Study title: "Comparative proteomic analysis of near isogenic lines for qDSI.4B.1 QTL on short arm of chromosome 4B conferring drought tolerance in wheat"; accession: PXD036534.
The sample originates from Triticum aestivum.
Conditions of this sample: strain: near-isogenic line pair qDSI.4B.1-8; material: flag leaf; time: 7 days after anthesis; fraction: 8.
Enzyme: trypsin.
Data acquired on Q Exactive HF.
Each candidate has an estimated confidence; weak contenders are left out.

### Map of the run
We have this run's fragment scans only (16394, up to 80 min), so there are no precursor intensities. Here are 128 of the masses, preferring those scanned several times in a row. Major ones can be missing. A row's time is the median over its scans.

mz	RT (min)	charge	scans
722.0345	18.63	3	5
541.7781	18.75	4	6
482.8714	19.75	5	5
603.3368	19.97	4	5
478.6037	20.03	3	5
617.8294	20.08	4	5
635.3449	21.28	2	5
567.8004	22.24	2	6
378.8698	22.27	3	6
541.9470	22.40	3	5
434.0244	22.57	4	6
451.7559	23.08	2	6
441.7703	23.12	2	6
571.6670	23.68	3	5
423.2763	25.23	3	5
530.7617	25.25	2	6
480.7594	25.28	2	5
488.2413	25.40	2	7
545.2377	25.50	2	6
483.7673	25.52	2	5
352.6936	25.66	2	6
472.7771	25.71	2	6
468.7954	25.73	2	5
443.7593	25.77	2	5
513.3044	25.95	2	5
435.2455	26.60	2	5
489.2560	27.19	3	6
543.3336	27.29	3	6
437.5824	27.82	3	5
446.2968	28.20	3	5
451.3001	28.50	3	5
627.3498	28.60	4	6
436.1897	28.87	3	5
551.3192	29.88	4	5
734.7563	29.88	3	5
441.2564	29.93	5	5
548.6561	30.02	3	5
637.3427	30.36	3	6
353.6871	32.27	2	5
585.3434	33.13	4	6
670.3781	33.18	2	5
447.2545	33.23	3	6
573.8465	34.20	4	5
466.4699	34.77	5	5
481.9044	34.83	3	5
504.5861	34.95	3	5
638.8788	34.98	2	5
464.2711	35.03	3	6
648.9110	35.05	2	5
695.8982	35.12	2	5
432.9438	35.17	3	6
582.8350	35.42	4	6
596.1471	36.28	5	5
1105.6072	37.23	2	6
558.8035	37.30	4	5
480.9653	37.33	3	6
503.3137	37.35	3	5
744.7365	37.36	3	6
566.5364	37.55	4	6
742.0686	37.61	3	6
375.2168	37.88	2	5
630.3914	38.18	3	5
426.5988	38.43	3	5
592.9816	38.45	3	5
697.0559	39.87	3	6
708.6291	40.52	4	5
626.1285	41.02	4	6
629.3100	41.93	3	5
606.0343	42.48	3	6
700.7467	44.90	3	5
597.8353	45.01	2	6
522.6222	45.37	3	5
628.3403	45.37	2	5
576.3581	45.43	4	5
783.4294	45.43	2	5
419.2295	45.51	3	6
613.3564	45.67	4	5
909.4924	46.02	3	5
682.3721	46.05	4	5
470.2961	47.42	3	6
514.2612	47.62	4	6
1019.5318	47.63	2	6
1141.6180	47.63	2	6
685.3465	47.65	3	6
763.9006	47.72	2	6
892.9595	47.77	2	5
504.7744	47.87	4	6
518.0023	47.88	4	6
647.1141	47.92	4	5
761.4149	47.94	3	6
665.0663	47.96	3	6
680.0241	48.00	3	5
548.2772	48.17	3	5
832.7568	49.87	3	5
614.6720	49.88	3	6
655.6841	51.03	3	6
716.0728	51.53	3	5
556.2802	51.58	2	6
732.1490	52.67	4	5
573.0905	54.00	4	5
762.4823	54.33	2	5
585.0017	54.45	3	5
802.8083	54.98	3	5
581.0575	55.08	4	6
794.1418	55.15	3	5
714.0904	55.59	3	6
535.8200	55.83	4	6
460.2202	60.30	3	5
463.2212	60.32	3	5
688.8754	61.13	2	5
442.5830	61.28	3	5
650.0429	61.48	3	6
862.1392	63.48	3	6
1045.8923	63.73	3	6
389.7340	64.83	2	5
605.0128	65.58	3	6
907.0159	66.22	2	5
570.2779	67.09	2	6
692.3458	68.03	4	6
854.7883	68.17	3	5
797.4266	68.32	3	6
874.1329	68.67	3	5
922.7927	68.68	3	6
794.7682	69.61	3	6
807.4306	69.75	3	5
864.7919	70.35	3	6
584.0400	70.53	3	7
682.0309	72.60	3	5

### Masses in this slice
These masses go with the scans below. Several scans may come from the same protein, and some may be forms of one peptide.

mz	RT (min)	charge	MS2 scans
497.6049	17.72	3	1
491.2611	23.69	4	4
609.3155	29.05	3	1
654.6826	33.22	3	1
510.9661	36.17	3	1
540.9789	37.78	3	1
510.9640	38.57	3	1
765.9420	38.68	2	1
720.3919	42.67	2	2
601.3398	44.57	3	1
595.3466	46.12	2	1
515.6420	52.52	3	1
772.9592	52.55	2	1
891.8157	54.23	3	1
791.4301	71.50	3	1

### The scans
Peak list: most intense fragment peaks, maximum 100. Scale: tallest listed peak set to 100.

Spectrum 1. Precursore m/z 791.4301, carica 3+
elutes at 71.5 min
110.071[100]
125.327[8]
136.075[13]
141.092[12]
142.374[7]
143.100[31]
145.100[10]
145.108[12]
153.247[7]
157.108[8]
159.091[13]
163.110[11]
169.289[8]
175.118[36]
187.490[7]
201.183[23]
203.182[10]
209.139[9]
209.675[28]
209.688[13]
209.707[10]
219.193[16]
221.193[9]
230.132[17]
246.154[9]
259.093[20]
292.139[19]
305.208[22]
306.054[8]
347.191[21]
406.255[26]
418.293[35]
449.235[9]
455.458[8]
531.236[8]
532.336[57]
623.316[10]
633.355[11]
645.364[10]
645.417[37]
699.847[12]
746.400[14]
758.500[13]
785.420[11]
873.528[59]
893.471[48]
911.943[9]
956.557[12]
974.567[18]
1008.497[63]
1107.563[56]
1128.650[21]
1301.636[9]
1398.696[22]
Suggested sequence: (itraq8)-INIIDTPGHVDFTLEVER 0.99
Peak assignments:
175.118 y1
645.364 y5
746.400 y6
893.471 y7
1008.497 y8
1107.563 y9
1301.636 y11
1398.696 y12
699.847 y12(2+)
418.293 b1
532.336 b2
645.417 b3
758.500 b4
873.528 b5
974.567 b6
1128.650 b8
633.355 b9(2+)
157.108 y1-H2O
956.557 b6-H2O
785.420 precursor-H2O(3+)
292.139 internal PGH
110.071 imm(H)
305.208 whole tag

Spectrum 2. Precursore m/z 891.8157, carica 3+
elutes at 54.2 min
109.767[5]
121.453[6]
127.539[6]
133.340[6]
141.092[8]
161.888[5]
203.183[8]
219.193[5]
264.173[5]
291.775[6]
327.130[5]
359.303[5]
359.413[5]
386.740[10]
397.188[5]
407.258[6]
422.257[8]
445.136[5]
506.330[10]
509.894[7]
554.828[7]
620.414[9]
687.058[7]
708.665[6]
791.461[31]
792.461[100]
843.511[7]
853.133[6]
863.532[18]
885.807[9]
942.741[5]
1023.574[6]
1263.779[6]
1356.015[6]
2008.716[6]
Suggested sequence: unassigned

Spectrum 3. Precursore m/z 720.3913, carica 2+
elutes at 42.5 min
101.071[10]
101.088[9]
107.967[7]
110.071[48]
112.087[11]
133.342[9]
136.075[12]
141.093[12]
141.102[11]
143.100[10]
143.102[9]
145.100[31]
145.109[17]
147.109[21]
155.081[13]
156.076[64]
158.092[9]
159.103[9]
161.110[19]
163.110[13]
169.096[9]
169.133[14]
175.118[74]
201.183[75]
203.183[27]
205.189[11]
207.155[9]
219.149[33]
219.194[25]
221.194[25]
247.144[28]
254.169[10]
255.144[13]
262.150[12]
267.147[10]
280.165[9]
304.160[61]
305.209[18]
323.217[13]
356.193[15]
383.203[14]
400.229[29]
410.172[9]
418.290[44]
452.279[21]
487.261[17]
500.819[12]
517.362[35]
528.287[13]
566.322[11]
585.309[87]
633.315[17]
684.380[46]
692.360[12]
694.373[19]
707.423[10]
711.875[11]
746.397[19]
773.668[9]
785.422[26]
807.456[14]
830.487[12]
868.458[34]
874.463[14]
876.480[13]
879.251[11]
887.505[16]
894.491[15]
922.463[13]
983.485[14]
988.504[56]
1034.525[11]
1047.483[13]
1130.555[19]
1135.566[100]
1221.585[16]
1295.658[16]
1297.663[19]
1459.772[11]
Suggested sequence: (itraq8)-FNQLSIEER 0.99
Peak assignments:
175.118 y1
304.160 y2
633.315 y5
746.397 y6
874.463 y7
988.504 y8
452.279 b1
566.322 b2
694.373 b3
807.456 b4
894.491 b5
158.092 y1-NH3
528.287 y4-H2O
876.480 b5-H2O
711.875 precursor-NH3(2+)
356.193 internal NQL
101.071 imm(Q)
112.087 imm(R-NH3)
305.209 whole tag

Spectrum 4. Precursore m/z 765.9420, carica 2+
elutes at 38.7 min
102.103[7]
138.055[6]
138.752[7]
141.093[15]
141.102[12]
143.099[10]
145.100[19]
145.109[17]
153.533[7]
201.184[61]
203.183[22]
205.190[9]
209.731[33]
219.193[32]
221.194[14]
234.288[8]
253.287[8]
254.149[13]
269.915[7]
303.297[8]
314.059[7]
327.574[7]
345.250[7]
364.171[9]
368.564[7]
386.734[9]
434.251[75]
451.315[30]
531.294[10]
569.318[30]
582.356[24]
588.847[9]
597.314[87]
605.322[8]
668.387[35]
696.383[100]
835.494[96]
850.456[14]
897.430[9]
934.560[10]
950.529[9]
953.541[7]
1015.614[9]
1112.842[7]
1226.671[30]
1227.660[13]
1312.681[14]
Suggested sequence: (itraq8)-EYVPGVMK(itraq8) 0.99
Peak assignments:
451.315 y1
582.356 y2
835.494 y5
934.560 y6
434.251 b1
597.314 b2
696.383 b3
850.456 b5
569.318 a2
668.387 a3
254.149 internal VPG

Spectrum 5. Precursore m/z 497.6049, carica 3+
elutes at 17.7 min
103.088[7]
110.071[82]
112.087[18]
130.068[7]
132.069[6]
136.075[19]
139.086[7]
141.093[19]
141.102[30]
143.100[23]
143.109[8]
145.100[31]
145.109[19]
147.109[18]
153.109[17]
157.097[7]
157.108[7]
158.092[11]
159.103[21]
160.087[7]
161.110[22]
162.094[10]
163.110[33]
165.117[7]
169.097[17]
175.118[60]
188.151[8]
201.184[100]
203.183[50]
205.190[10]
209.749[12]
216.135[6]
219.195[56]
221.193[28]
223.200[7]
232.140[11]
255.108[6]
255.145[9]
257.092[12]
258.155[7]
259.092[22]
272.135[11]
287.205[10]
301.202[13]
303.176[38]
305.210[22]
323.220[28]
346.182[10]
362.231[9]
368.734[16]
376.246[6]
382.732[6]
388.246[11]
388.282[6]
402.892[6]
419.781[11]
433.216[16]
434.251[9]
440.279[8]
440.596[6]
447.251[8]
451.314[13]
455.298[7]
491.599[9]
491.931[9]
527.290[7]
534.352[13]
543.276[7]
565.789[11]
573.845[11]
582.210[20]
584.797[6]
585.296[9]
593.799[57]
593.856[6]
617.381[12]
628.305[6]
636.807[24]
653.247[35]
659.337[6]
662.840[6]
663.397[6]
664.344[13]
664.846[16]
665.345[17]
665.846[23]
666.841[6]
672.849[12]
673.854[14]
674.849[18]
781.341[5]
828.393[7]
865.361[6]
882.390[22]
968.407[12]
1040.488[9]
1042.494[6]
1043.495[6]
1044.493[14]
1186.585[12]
Suggested sequence: (itraq8)-TK(itraq8)AC(mmts)SGNR 0.90
Peak assignments:
175.118 y1
346.182 y3
433.216 y4
582.210 y5
653.247 y6
543.276 y7(2+)
419.781 b2(2+)
455.298 b3(2+)
157.108 y1-H2O
158.092 y1-NH3
272.135 y2-NH3
491.599 precursor-H2O(3+)
491.931 precursor-NH3(3+)
112.087 imm(R-NH3)
305.210 whole tag

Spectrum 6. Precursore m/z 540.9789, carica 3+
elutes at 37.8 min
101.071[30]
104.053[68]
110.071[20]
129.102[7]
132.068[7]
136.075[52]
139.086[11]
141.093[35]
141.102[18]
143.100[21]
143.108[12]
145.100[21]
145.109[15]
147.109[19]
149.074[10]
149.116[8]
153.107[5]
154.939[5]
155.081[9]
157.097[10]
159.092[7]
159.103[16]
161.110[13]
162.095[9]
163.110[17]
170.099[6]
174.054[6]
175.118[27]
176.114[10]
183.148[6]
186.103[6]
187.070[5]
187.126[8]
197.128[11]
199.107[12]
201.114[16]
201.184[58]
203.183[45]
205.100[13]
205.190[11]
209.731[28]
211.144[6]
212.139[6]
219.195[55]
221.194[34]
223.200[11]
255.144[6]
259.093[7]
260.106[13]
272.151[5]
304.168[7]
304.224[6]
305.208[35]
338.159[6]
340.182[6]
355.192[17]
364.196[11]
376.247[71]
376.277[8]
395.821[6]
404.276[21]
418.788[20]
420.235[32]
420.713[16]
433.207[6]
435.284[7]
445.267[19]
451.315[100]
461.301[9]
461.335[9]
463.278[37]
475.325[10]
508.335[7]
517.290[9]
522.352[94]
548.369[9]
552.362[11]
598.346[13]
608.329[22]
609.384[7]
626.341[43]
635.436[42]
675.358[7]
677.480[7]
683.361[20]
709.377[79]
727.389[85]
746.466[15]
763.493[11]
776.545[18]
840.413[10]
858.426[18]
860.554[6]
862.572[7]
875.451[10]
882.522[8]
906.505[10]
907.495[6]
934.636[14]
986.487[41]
Suggested sequence: (itraq8)-ASYTMQLAK(itraq8) 0.99
Peak assignments:
451.315 y1
522.352 y2
635.436 y3
763.493 y4
376.247 b1
463.278 b2
626.341 b3
727.389 b4
858.426 b5
986.487 b6
746.466 y4-NH3
445.267 b2-H2O
608.329 b3-H2O
709.377 b4-H2O
840.413 b5-H2O
435.284 a2
598.346 a3
260.106 internal MQ
101.071 imm(Q)
104.053 imm(M)
136.075 imm(Y)

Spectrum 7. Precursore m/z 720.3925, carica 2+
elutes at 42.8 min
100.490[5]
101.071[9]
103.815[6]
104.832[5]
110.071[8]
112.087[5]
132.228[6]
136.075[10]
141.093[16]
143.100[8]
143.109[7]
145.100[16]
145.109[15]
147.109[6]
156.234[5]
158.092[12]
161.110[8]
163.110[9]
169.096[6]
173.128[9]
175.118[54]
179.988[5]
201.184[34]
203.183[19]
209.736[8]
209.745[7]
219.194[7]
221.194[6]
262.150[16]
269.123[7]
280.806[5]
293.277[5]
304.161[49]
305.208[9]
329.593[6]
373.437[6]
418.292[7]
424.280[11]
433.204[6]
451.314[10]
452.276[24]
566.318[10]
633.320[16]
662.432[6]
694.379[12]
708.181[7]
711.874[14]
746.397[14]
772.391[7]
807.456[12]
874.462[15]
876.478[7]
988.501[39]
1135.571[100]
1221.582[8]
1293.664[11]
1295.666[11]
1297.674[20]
Same precursor as scan 3 and at about the same time. Shared peaks include that scan's b3, b4, y1, y2, y5, y6, y7 and y8.
Suggested sequence: (itraq8)-FNQLSIEER 0.99
Peak assignments:
175.118 y1
304.161 y2
433.204 y3
633.320 y5
746.397 y6
874.462 y7
988.501 y8
452.276 b1
566.318 b2
694.379 b3
807.456 b4
158.092 y1-NH3
876.478 b5-H2O
424.280 a1
711.874 precursor-NH3(2+)
101.071 imm(Q)
112.087 imm(R-NH3)
305.208 whole tag

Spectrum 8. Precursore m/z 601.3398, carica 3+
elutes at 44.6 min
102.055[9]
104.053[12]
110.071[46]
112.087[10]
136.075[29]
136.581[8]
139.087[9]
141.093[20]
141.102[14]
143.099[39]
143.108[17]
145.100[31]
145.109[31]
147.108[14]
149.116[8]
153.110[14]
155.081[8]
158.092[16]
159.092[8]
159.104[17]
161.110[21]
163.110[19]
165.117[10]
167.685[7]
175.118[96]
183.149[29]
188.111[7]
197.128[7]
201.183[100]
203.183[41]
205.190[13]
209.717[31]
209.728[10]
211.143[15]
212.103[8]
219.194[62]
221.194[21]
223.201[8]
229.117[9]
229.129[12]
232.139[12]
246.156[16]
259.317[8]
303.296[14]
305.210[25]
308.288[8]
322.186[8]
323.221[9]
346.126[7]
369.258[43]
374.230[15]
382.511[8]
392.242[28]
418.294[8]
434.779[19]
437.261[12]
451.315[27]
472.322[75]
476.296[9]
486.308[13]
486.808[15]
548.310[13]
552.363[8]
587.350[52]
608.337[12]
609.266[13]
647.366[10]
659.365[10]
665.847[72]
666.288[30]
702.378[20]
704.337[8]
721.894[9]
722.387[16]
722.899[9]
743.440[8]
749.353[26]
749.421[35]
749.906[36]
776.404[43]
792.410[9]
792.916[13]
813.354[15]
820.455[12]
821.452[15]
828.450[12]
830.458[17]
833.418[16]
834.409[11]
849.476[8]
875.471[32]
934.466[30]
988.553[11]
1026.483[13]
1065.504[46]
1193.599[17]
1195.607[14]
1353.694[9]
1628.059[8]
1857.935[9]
Suggested sequence: (itraq8)-K(itraq8)MTMDDLIAR 0.99
Peak assignments:
175.118 y1
246.156 y2
472.322 y4
587.350 y5
702.378 y6
833.418 y7
934.466 y8
1065.504 y9
369.258 b1(2+)
434.779 b2(2+)
608.337 b5(2+)
665.847 b6(2+)
722.387 b7(2+)
158.092 y1-NH3
229.129 y2-NH3
476.296 b3-H2O(2+)
104.053 imm(M)
112.087 imm(R-NH3)
305.210 whole tag

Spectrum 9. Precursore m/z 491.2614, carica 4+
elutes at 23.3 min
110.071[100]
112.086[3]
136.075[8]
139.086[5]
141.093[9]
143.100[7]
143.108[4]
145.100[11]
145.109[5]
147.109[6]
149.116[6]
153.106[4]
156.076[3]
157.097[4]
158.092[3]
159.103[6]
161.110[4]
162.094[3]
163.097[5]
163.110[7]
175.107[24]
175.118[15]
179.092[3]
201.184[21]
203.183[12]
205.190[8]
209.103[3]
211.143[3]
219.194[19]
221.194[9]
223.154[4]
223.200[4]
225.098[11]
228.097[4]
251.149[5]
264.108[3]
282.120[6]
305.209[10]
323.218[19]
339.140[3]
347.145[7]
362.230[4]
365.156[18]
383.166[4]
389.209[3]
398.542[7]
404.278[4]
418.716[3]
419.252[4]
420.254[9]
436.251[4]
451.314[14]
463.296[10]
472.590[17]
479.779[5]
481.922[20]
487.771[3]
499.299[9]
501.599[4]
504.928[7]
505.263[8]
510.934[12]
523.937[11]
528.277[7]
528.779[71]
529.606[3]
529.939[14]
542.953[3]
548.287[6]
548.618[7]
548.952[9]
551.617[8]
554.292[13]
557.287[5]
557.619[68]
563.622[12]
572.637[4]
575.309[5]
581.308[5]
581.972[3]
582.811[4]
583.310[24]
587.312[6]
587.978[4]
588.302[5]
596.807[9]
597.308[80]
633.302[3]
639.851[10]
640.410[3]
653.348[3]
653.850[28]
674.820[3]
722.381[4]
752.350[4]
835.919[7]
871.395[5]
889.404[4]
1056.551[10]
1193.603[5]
Suggested sequence: no reliable match

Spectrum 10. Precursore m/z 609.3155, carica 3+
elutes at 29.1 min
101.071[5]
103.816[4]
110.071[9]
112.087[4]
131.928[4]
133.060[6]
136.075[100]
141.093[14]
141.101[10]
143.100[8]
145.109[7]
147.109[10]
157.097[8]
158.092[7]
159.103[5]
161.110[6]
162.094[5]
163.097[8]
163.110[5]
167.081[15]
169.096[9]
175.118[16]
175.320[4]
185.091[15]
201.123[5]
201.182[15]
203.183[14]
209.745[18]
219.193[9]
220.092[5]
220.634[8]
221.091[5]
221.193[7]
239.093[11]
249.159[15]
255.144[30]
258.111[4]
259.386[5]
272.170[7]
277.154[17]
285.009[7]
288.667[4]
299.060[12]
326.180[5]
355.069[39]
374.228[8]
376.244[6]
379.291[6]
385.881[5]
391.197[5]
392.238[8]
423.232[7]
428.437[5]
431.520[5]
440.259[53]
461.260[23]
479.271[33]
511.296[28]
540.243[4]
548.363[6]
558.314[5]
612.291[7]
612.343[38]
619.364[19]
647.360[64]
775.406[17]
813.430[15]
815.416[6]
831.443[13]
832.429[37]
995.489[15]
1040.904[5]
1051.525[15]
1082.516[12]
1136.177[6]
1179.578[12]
Suggested sequence: (itraq8)-SSPAPSYGYTAPAPR 0.99
Peak assignments:
175.118 y1
272.170 y2
440.259 y4
220.634 y4(2+)
511.296 y5
612.343 y6
775.406 y7
832.429 y8
995.489 y9
1082.516 y10
1179.578 y11
392.238 b1
479.271 b2
647.360 b4
831.443 b6
1051.525 b8
158.092 y1-NH3
255.144 y2-NH3
326.180 y3-NH3
423.232 y4-NH3
815.416 y8-NH3
461.260 b2-H2O
558.314 b3-H2O
813.430 b6-H2O
619.364 a4
141.101 internal PA-CO
157.097 internal SP-CO
167.081 internal SP-H2O
169.096 internal PA
185.091 internal SP
221.091 internal YG
112.087 imm(R-NH3)
136.075 imm(Y)

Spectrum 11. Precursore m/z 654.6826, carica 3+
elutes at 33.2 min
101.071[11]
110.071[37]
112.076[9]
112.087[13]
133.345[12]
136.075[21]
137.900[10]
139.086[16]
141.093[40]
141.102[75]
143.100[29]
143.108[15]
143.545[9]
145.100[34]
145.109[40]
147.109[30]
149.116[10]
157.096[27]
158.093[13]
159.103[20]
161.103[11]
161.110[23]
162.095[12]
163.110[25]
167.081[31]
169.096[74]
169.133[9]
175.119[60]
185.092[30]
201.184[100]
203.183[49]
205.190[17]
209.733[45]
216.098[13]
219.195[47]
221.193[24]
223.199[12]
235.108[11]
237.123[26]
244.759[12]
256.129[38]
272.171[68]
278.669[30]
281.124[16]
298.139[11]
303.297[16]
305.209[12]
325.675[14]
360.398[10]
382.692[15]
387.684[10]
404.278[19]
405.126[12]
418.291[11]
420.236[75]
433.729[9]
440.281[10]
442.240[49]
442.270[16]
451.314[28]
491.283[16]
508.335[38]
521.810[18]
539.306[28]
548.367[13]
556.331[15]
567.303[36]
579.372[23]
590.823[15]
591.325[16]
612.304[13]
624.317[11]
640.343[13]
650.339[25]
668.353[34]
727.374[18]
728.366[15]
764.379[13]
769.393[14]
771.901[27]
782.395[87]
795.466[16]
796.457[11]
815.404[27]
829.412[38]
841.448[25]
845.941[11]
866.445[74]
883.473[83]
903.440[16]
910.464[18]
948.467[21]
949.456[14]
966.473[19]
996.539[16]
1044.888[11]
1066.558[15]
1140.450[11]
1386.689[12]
Suggested sequence: (itraq8)-DFTNPSLPTEQRPR 0.99
Peak assignments:
175.119 y1
272.171 y2
556.331 y4
278.669 y4(2+)
883.473 y7
442.240 y7(2+)
996.539 y8
590.823 y10(2+)
771.901 y13(2+)
420.236 b1
567.303 b2
668.353 b3
782.395 b4
966.473 b6
845.941 b12(2+)
158.093 y1-NH3
769.393 y6-NH3
866.445 y7-NH3
433.729 y7-NH3(2+)
1066.558 y9-NH3
650.339 b3-H2O
764.379 b4-H2O
948.467 b6-H2O
949.456 b6-NH3
539.306 a2
612.304 internal PTEQR
101.071 imm(Q)
112.087 imm(R-NH3)
305.209 whole tag
591.325 y10(2+) M+1

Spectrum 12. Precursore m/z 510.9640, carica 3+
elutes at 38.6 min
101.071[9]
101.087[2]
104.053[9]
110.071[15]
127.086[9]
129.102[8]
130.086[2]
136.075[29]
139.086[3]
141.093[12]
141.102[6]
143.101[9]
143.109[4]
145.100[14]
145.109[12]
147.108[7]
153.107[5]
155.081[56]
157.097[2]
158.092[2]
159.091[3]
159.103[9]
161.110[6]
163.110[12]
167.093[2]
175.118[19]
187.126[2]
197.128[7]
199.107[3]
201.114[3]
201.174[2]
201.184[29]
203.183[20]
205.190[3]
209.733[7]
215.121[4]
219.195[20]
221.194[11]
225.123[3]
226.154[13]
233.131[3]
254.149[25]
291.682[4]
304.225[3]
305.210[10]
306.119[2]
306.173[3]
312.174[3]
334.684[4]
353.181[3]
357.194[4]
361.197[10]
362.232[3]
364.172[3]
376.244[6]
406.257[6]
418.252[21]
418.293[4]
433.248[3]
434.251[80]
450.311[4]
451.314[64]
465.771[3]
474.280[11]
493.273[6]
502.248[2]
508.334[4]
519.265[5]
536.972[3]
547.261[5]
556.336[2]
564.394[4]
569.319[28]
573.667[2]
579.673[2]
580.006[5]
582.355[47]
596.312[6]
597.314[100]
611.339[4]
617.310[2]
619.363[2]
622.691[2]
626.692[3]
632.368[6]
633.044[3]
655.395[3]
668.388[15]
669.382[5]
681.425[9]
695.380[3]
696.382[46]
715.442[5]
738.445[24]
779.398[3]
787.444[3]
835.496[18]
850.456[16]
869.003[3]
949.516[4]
Same neutral mass as scan 4, in a different charge state and at about the same time. Recurring here: scan 4's b1, b2, b3, b5, y1, y2 and y5.
Suggested sequence: (itraq8)-EYVPGVMK(itraq8) 0.99
Peak assignments:
451.314 y1
582.355 y2
291.682 y2(2+)
681.425 y3
738.445 y4
835.496 y5
418.252 y5(2+)
434.251 b1
597.314 b2
696.382 b3
850.456 b5
949.516 b6
406.257 a1
569.319 a2
668.388 a3
127.086 internal PG-CO
129.102 internal GV-CO
155.081 internal PG
157.097 internal GV
197.128 internal VP
254.149 internal VPG
104.053 imm(M)
136.075 imm(Y)
305.210 whole tag

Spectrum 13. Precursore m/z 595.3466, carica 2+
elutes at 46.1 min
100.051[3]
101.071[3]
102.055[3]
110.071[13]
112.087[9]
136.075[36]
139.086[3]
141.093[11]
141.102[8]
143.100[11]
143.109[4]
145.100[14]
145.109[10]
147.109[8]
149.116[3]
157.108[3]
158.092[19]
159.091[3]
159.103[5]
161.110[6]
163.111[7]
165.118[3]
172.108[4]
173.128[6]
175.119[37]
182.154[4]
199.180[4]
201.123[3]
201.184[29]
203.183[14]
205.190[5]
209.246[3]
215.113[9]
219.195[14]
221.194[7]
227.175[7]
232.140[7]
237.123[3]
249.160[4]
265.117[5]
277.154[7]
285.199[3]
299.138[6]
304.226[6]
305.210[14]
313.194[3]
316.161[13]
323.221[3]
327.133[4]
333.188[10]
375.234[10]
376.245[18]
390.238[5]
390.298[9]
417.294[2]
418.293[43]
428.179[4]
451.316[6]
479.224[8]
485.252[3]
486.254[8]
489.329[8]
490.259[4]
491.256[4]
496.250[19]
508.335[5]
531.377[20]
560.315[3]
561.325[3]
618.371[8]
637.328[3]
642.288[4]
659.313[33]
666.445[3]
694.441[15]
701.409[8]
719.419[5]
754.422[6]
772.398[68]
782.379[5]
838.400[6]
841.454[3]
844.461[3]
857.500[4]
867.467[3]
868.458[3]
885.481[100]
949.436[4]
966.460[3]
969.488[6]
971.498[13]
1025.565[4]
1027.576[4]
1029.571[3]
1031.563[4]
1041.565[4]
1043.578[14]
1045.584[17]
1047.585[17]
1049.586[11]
Suggested sequence: (itraq8)-ILYYTGR 0.99
Peak assignments:
175.119 y1
232.140 y2
333.188 y3
496.250 y4
659.313 y5
772.398 y6
418.293 b1
531.377 b2
694.441 b3
857.500 b4
157.108 y1-H2O
158.092 y1-NH3
215.113 y2-NH3
316.161 y3-NH3
479.224 y4-NH3
642.288 y5-NH3
390.298 a1
666.445 a3
428.179 internal YYT
112.087 imm(R-NH3)
136.075 imm(Y)
305.210 whole tag

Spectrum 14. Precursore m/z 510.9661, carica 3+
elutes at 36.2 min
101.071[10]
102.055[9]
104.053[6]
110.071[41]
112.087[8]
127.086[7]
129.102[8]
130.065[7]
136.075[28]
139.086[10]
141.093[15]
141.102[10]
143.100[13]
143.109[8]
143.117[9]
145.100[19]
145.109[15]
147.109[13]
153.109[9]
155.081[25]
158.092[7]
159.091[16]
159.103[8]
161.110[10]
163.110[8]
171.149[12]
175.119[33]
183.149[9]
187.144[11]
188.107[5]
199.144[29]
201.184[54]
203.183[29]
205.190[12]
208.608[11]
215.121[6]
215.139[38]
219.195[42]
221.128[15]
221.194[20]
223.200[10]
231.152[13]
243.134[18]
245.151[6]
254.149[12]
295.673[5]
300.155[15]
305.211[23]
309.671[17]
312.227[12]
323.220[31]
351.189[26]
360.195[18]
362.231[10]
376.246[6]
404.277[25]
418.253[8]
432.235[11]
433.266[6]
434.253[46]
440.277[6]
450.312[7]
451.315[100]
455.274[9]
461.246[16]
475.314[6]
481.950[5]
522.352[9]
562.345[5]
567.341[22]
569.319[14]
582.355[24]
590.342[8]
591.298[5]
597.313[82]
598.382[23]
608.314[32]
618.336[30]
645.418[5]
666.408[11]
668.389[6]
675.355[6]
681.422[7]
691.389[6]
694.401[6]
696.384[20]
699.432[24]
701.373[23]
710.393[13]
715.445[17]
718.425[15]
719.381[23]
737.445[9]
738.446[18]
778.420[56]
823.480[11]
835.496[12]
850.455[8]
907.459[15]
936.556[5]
The same precursor as scan 12, but 2 min earlier. The peaks in common include scan 12's b3, b5, y1, y2, y3, y4, y5 and y5(2+).
Suggested sequence: (itraq8)-EYVPGVMK(itraq8) 0.99
Peak assignments:
451.315 y1
582.355 y2
681.422 y3
738.446 y4
835.496 y5
418.253 y5(2+)
434.253 b1
597.313 b2
696.384 b3
850.455 b5
569.319 a2
668.389 a3
254.149 internal VPG
102.055 imm(E)
104.053 imm(M)
136.075 imm(Y)
305.211 whole tag

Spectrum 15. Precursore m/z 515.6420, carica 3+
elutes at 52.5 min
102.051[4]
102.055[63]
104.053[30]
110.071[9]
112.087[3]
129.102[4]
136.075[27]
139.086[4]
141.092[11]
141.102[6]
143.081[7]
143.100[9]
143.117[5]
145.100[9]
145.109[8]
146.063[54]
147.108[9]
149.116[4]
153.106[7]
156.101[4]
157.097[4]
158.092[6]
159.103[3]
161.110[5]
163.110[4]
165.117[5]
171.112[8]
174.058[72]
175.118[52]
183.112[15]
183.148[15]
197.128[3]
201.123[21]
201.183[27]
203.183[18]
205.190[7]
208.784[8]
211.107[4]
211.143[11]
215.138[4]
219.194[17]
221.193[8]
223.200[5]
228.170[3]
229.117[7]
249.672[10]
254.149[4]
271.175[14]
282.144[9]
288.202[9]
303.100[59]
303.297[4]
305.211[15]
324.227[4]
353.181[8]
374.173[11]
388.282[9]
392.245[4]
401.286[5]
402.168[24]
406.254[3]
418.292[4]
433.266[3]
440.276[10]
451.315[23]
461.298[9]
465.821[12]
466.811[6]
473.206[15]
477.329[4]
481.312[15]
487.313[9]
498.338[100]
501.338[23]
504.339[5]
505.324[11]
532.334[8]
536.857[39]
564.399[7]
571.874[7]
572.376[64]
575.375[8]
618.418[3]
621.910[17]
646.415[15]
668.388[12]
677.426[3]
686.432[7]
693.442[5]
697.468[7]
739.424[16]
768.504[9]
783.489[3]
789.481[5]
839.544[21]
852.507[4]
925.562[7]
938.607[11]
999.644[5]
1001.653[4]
Suggested sequence: (ac)-MEVAAAK(itraq8)PILR 0.99
Peak assignments:
175.118 y1
288.202 y2
401.286 y3
498.338 y4
249.672 y4(2+)
465.821 y5(2+)
501.338 y6(2+)
536.857 y7(2+)
572.376 y8(2+)
621.910 y9(2+)
686.432 y10(2+)
174.058 b1
303.100 b2
402.168 b3
473.206 b4
158.092 y1-NH3
271.175 y2-NH3
481.312 y4-NH3
677.426 y10-H2O(2+)
146.063 a1
374.173 a3
143.081 internal AA
143.117 internal VA-CO
171.112 internal VA
183.148 internal PI-CO
201.123 internal EV-CO
211.107 internal EV-H2O
211.143 internal PI
229.117 internal EV
324.227 internal PIL
504.339 internal AK(itraq8)
575.375 internal AAK(itraq8)
646.415 internal AAAK(itraq8)
102.055 imm(E)
104.053 imm(M)
112.087 imm(R-NH3)
305.211 whole tag

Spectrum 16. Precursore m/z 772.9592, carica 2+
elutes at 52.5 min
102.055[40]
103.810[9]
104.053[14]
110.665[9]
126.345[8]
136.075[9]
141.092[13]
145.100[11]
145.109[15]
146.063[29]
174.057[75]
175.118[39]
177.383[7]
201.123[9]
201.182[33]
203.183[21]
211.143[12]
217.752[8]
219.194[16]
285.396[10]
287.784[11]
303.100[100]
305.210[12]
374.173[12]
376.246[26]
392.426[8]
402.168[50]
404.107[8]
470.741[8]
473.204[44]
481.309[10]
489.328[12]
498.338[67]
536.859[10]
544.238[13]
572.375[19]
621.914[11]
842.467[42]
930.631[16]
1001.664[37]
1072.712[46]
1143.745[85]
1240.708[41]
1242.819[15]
Same neutral mass as scan 15, in a different charge state and at about the same time. Recurring here: that scan's b2, b3, b4, y1, y4, y7(2+), y8(2+) and y9(2+).
Suggested sequence: (ac)-MEVAAAK(itraq8)PILR 0.99
Peak assignments:
175.118 y1
498.338 y4
930.631 y5
1001.664 y6
1072.712 y7
536.859 y7(2+)
1143.745 y8
572.375 y8(2+)
1242.819 y9
621.914 y9(2+)
174.057 b1
303.100 b2
402.168 b3
473.204 b4
544.238 b5
481.309 y4-NH3
146.063 a1
374.173 a3
211.143 internal PI
102.055 imm(E)
104.053 imm(M)
305.210 whole tag

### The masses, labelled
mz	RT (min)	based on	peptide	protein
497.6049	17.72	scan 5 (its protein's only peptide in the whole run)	(itraq8)-TK(itraq8)AC(mmts)SGNR	Thaumatin-like protein (A0A3B6KCF5) (rests on one peptide)
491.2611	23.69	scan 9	no label	-
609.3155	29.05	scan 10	(itraq8)-SSPAPSYGYTAPAPR	1E5.4
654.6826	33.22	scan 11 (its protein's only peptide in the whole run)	(itraq8)-DFTNPSLPTEQRPR	RRM domain-containing protein (A0A9R1DEF1) (rests on one peptide)
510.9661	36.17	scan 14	(itraq8)-EYVPGVMK(itraq8)	Elongation factor G, chloroplastic (A0A9R1JHD2)
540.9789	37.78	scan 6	(itraq8)-ASYTMQLAK(itraq8)	Elongation factor G, chloroplastic (A0A9R1JHD2)
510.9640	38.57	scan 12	(itraq8)-EYVPGVMK(itraq8)	Elongation factor G, chloroplastic (A0A9R1JHD2)
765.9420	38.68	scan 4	(itraq8)-EYVPGVMK(itraq8)	Elongation factor G, chloroplastic (A0A9R1JHD2)
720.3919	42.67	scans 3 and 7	(itraq8)-FNQLSIEER	1E5.4
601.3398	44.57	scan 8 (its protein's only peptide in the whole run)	(itraq8)-K(itraq8)MTMDDLIAR	MPN domain-containing protein (A0A3B6PIV2) (rests on one peptide)
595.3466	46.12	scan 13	(itraq8)-ILYYTGR	Elongation factor G, chloroplastic (A0A9R1JHD2)
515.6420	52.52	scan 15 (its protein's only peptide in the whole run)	(ac)-MEVAAAK(itraq8)PILR	NAD(P)H dehydrogenase (quinone) (W5CWQ6) (rests on one peptide)
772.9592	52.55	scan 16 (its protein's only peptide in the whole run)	(ac)-MEVAAAK(itraq8)PILR	NAD(P)H dehydrogenase (quinone) (W5CWQ6) (rests on one peptide)
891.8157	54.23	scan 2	no label	-
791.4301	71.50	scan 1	(itraq8)-INIIDTPGHVDFTLEVER	Elongation factor G, chloroplastic (A0A9R1JHD2)

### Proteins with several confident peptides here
- Scans 1, 4, 6, 12, 13 and 14: 4 peptides of Elongation factor G, chloroplastic (CAMPLR22A2D_LOCUS3845, A0A9R1JHD2). These scans cover residues 101-107, 148-165, 608-615 and 739-747 of its 768 residues.
- Scans 3, 7 and 10: 2 peptides of Putative 20S proteasome subunit beta-4 (1E5.4, A0A9R1GS95). These scans cover residues 130-144 and 282-290 of its 391 residues.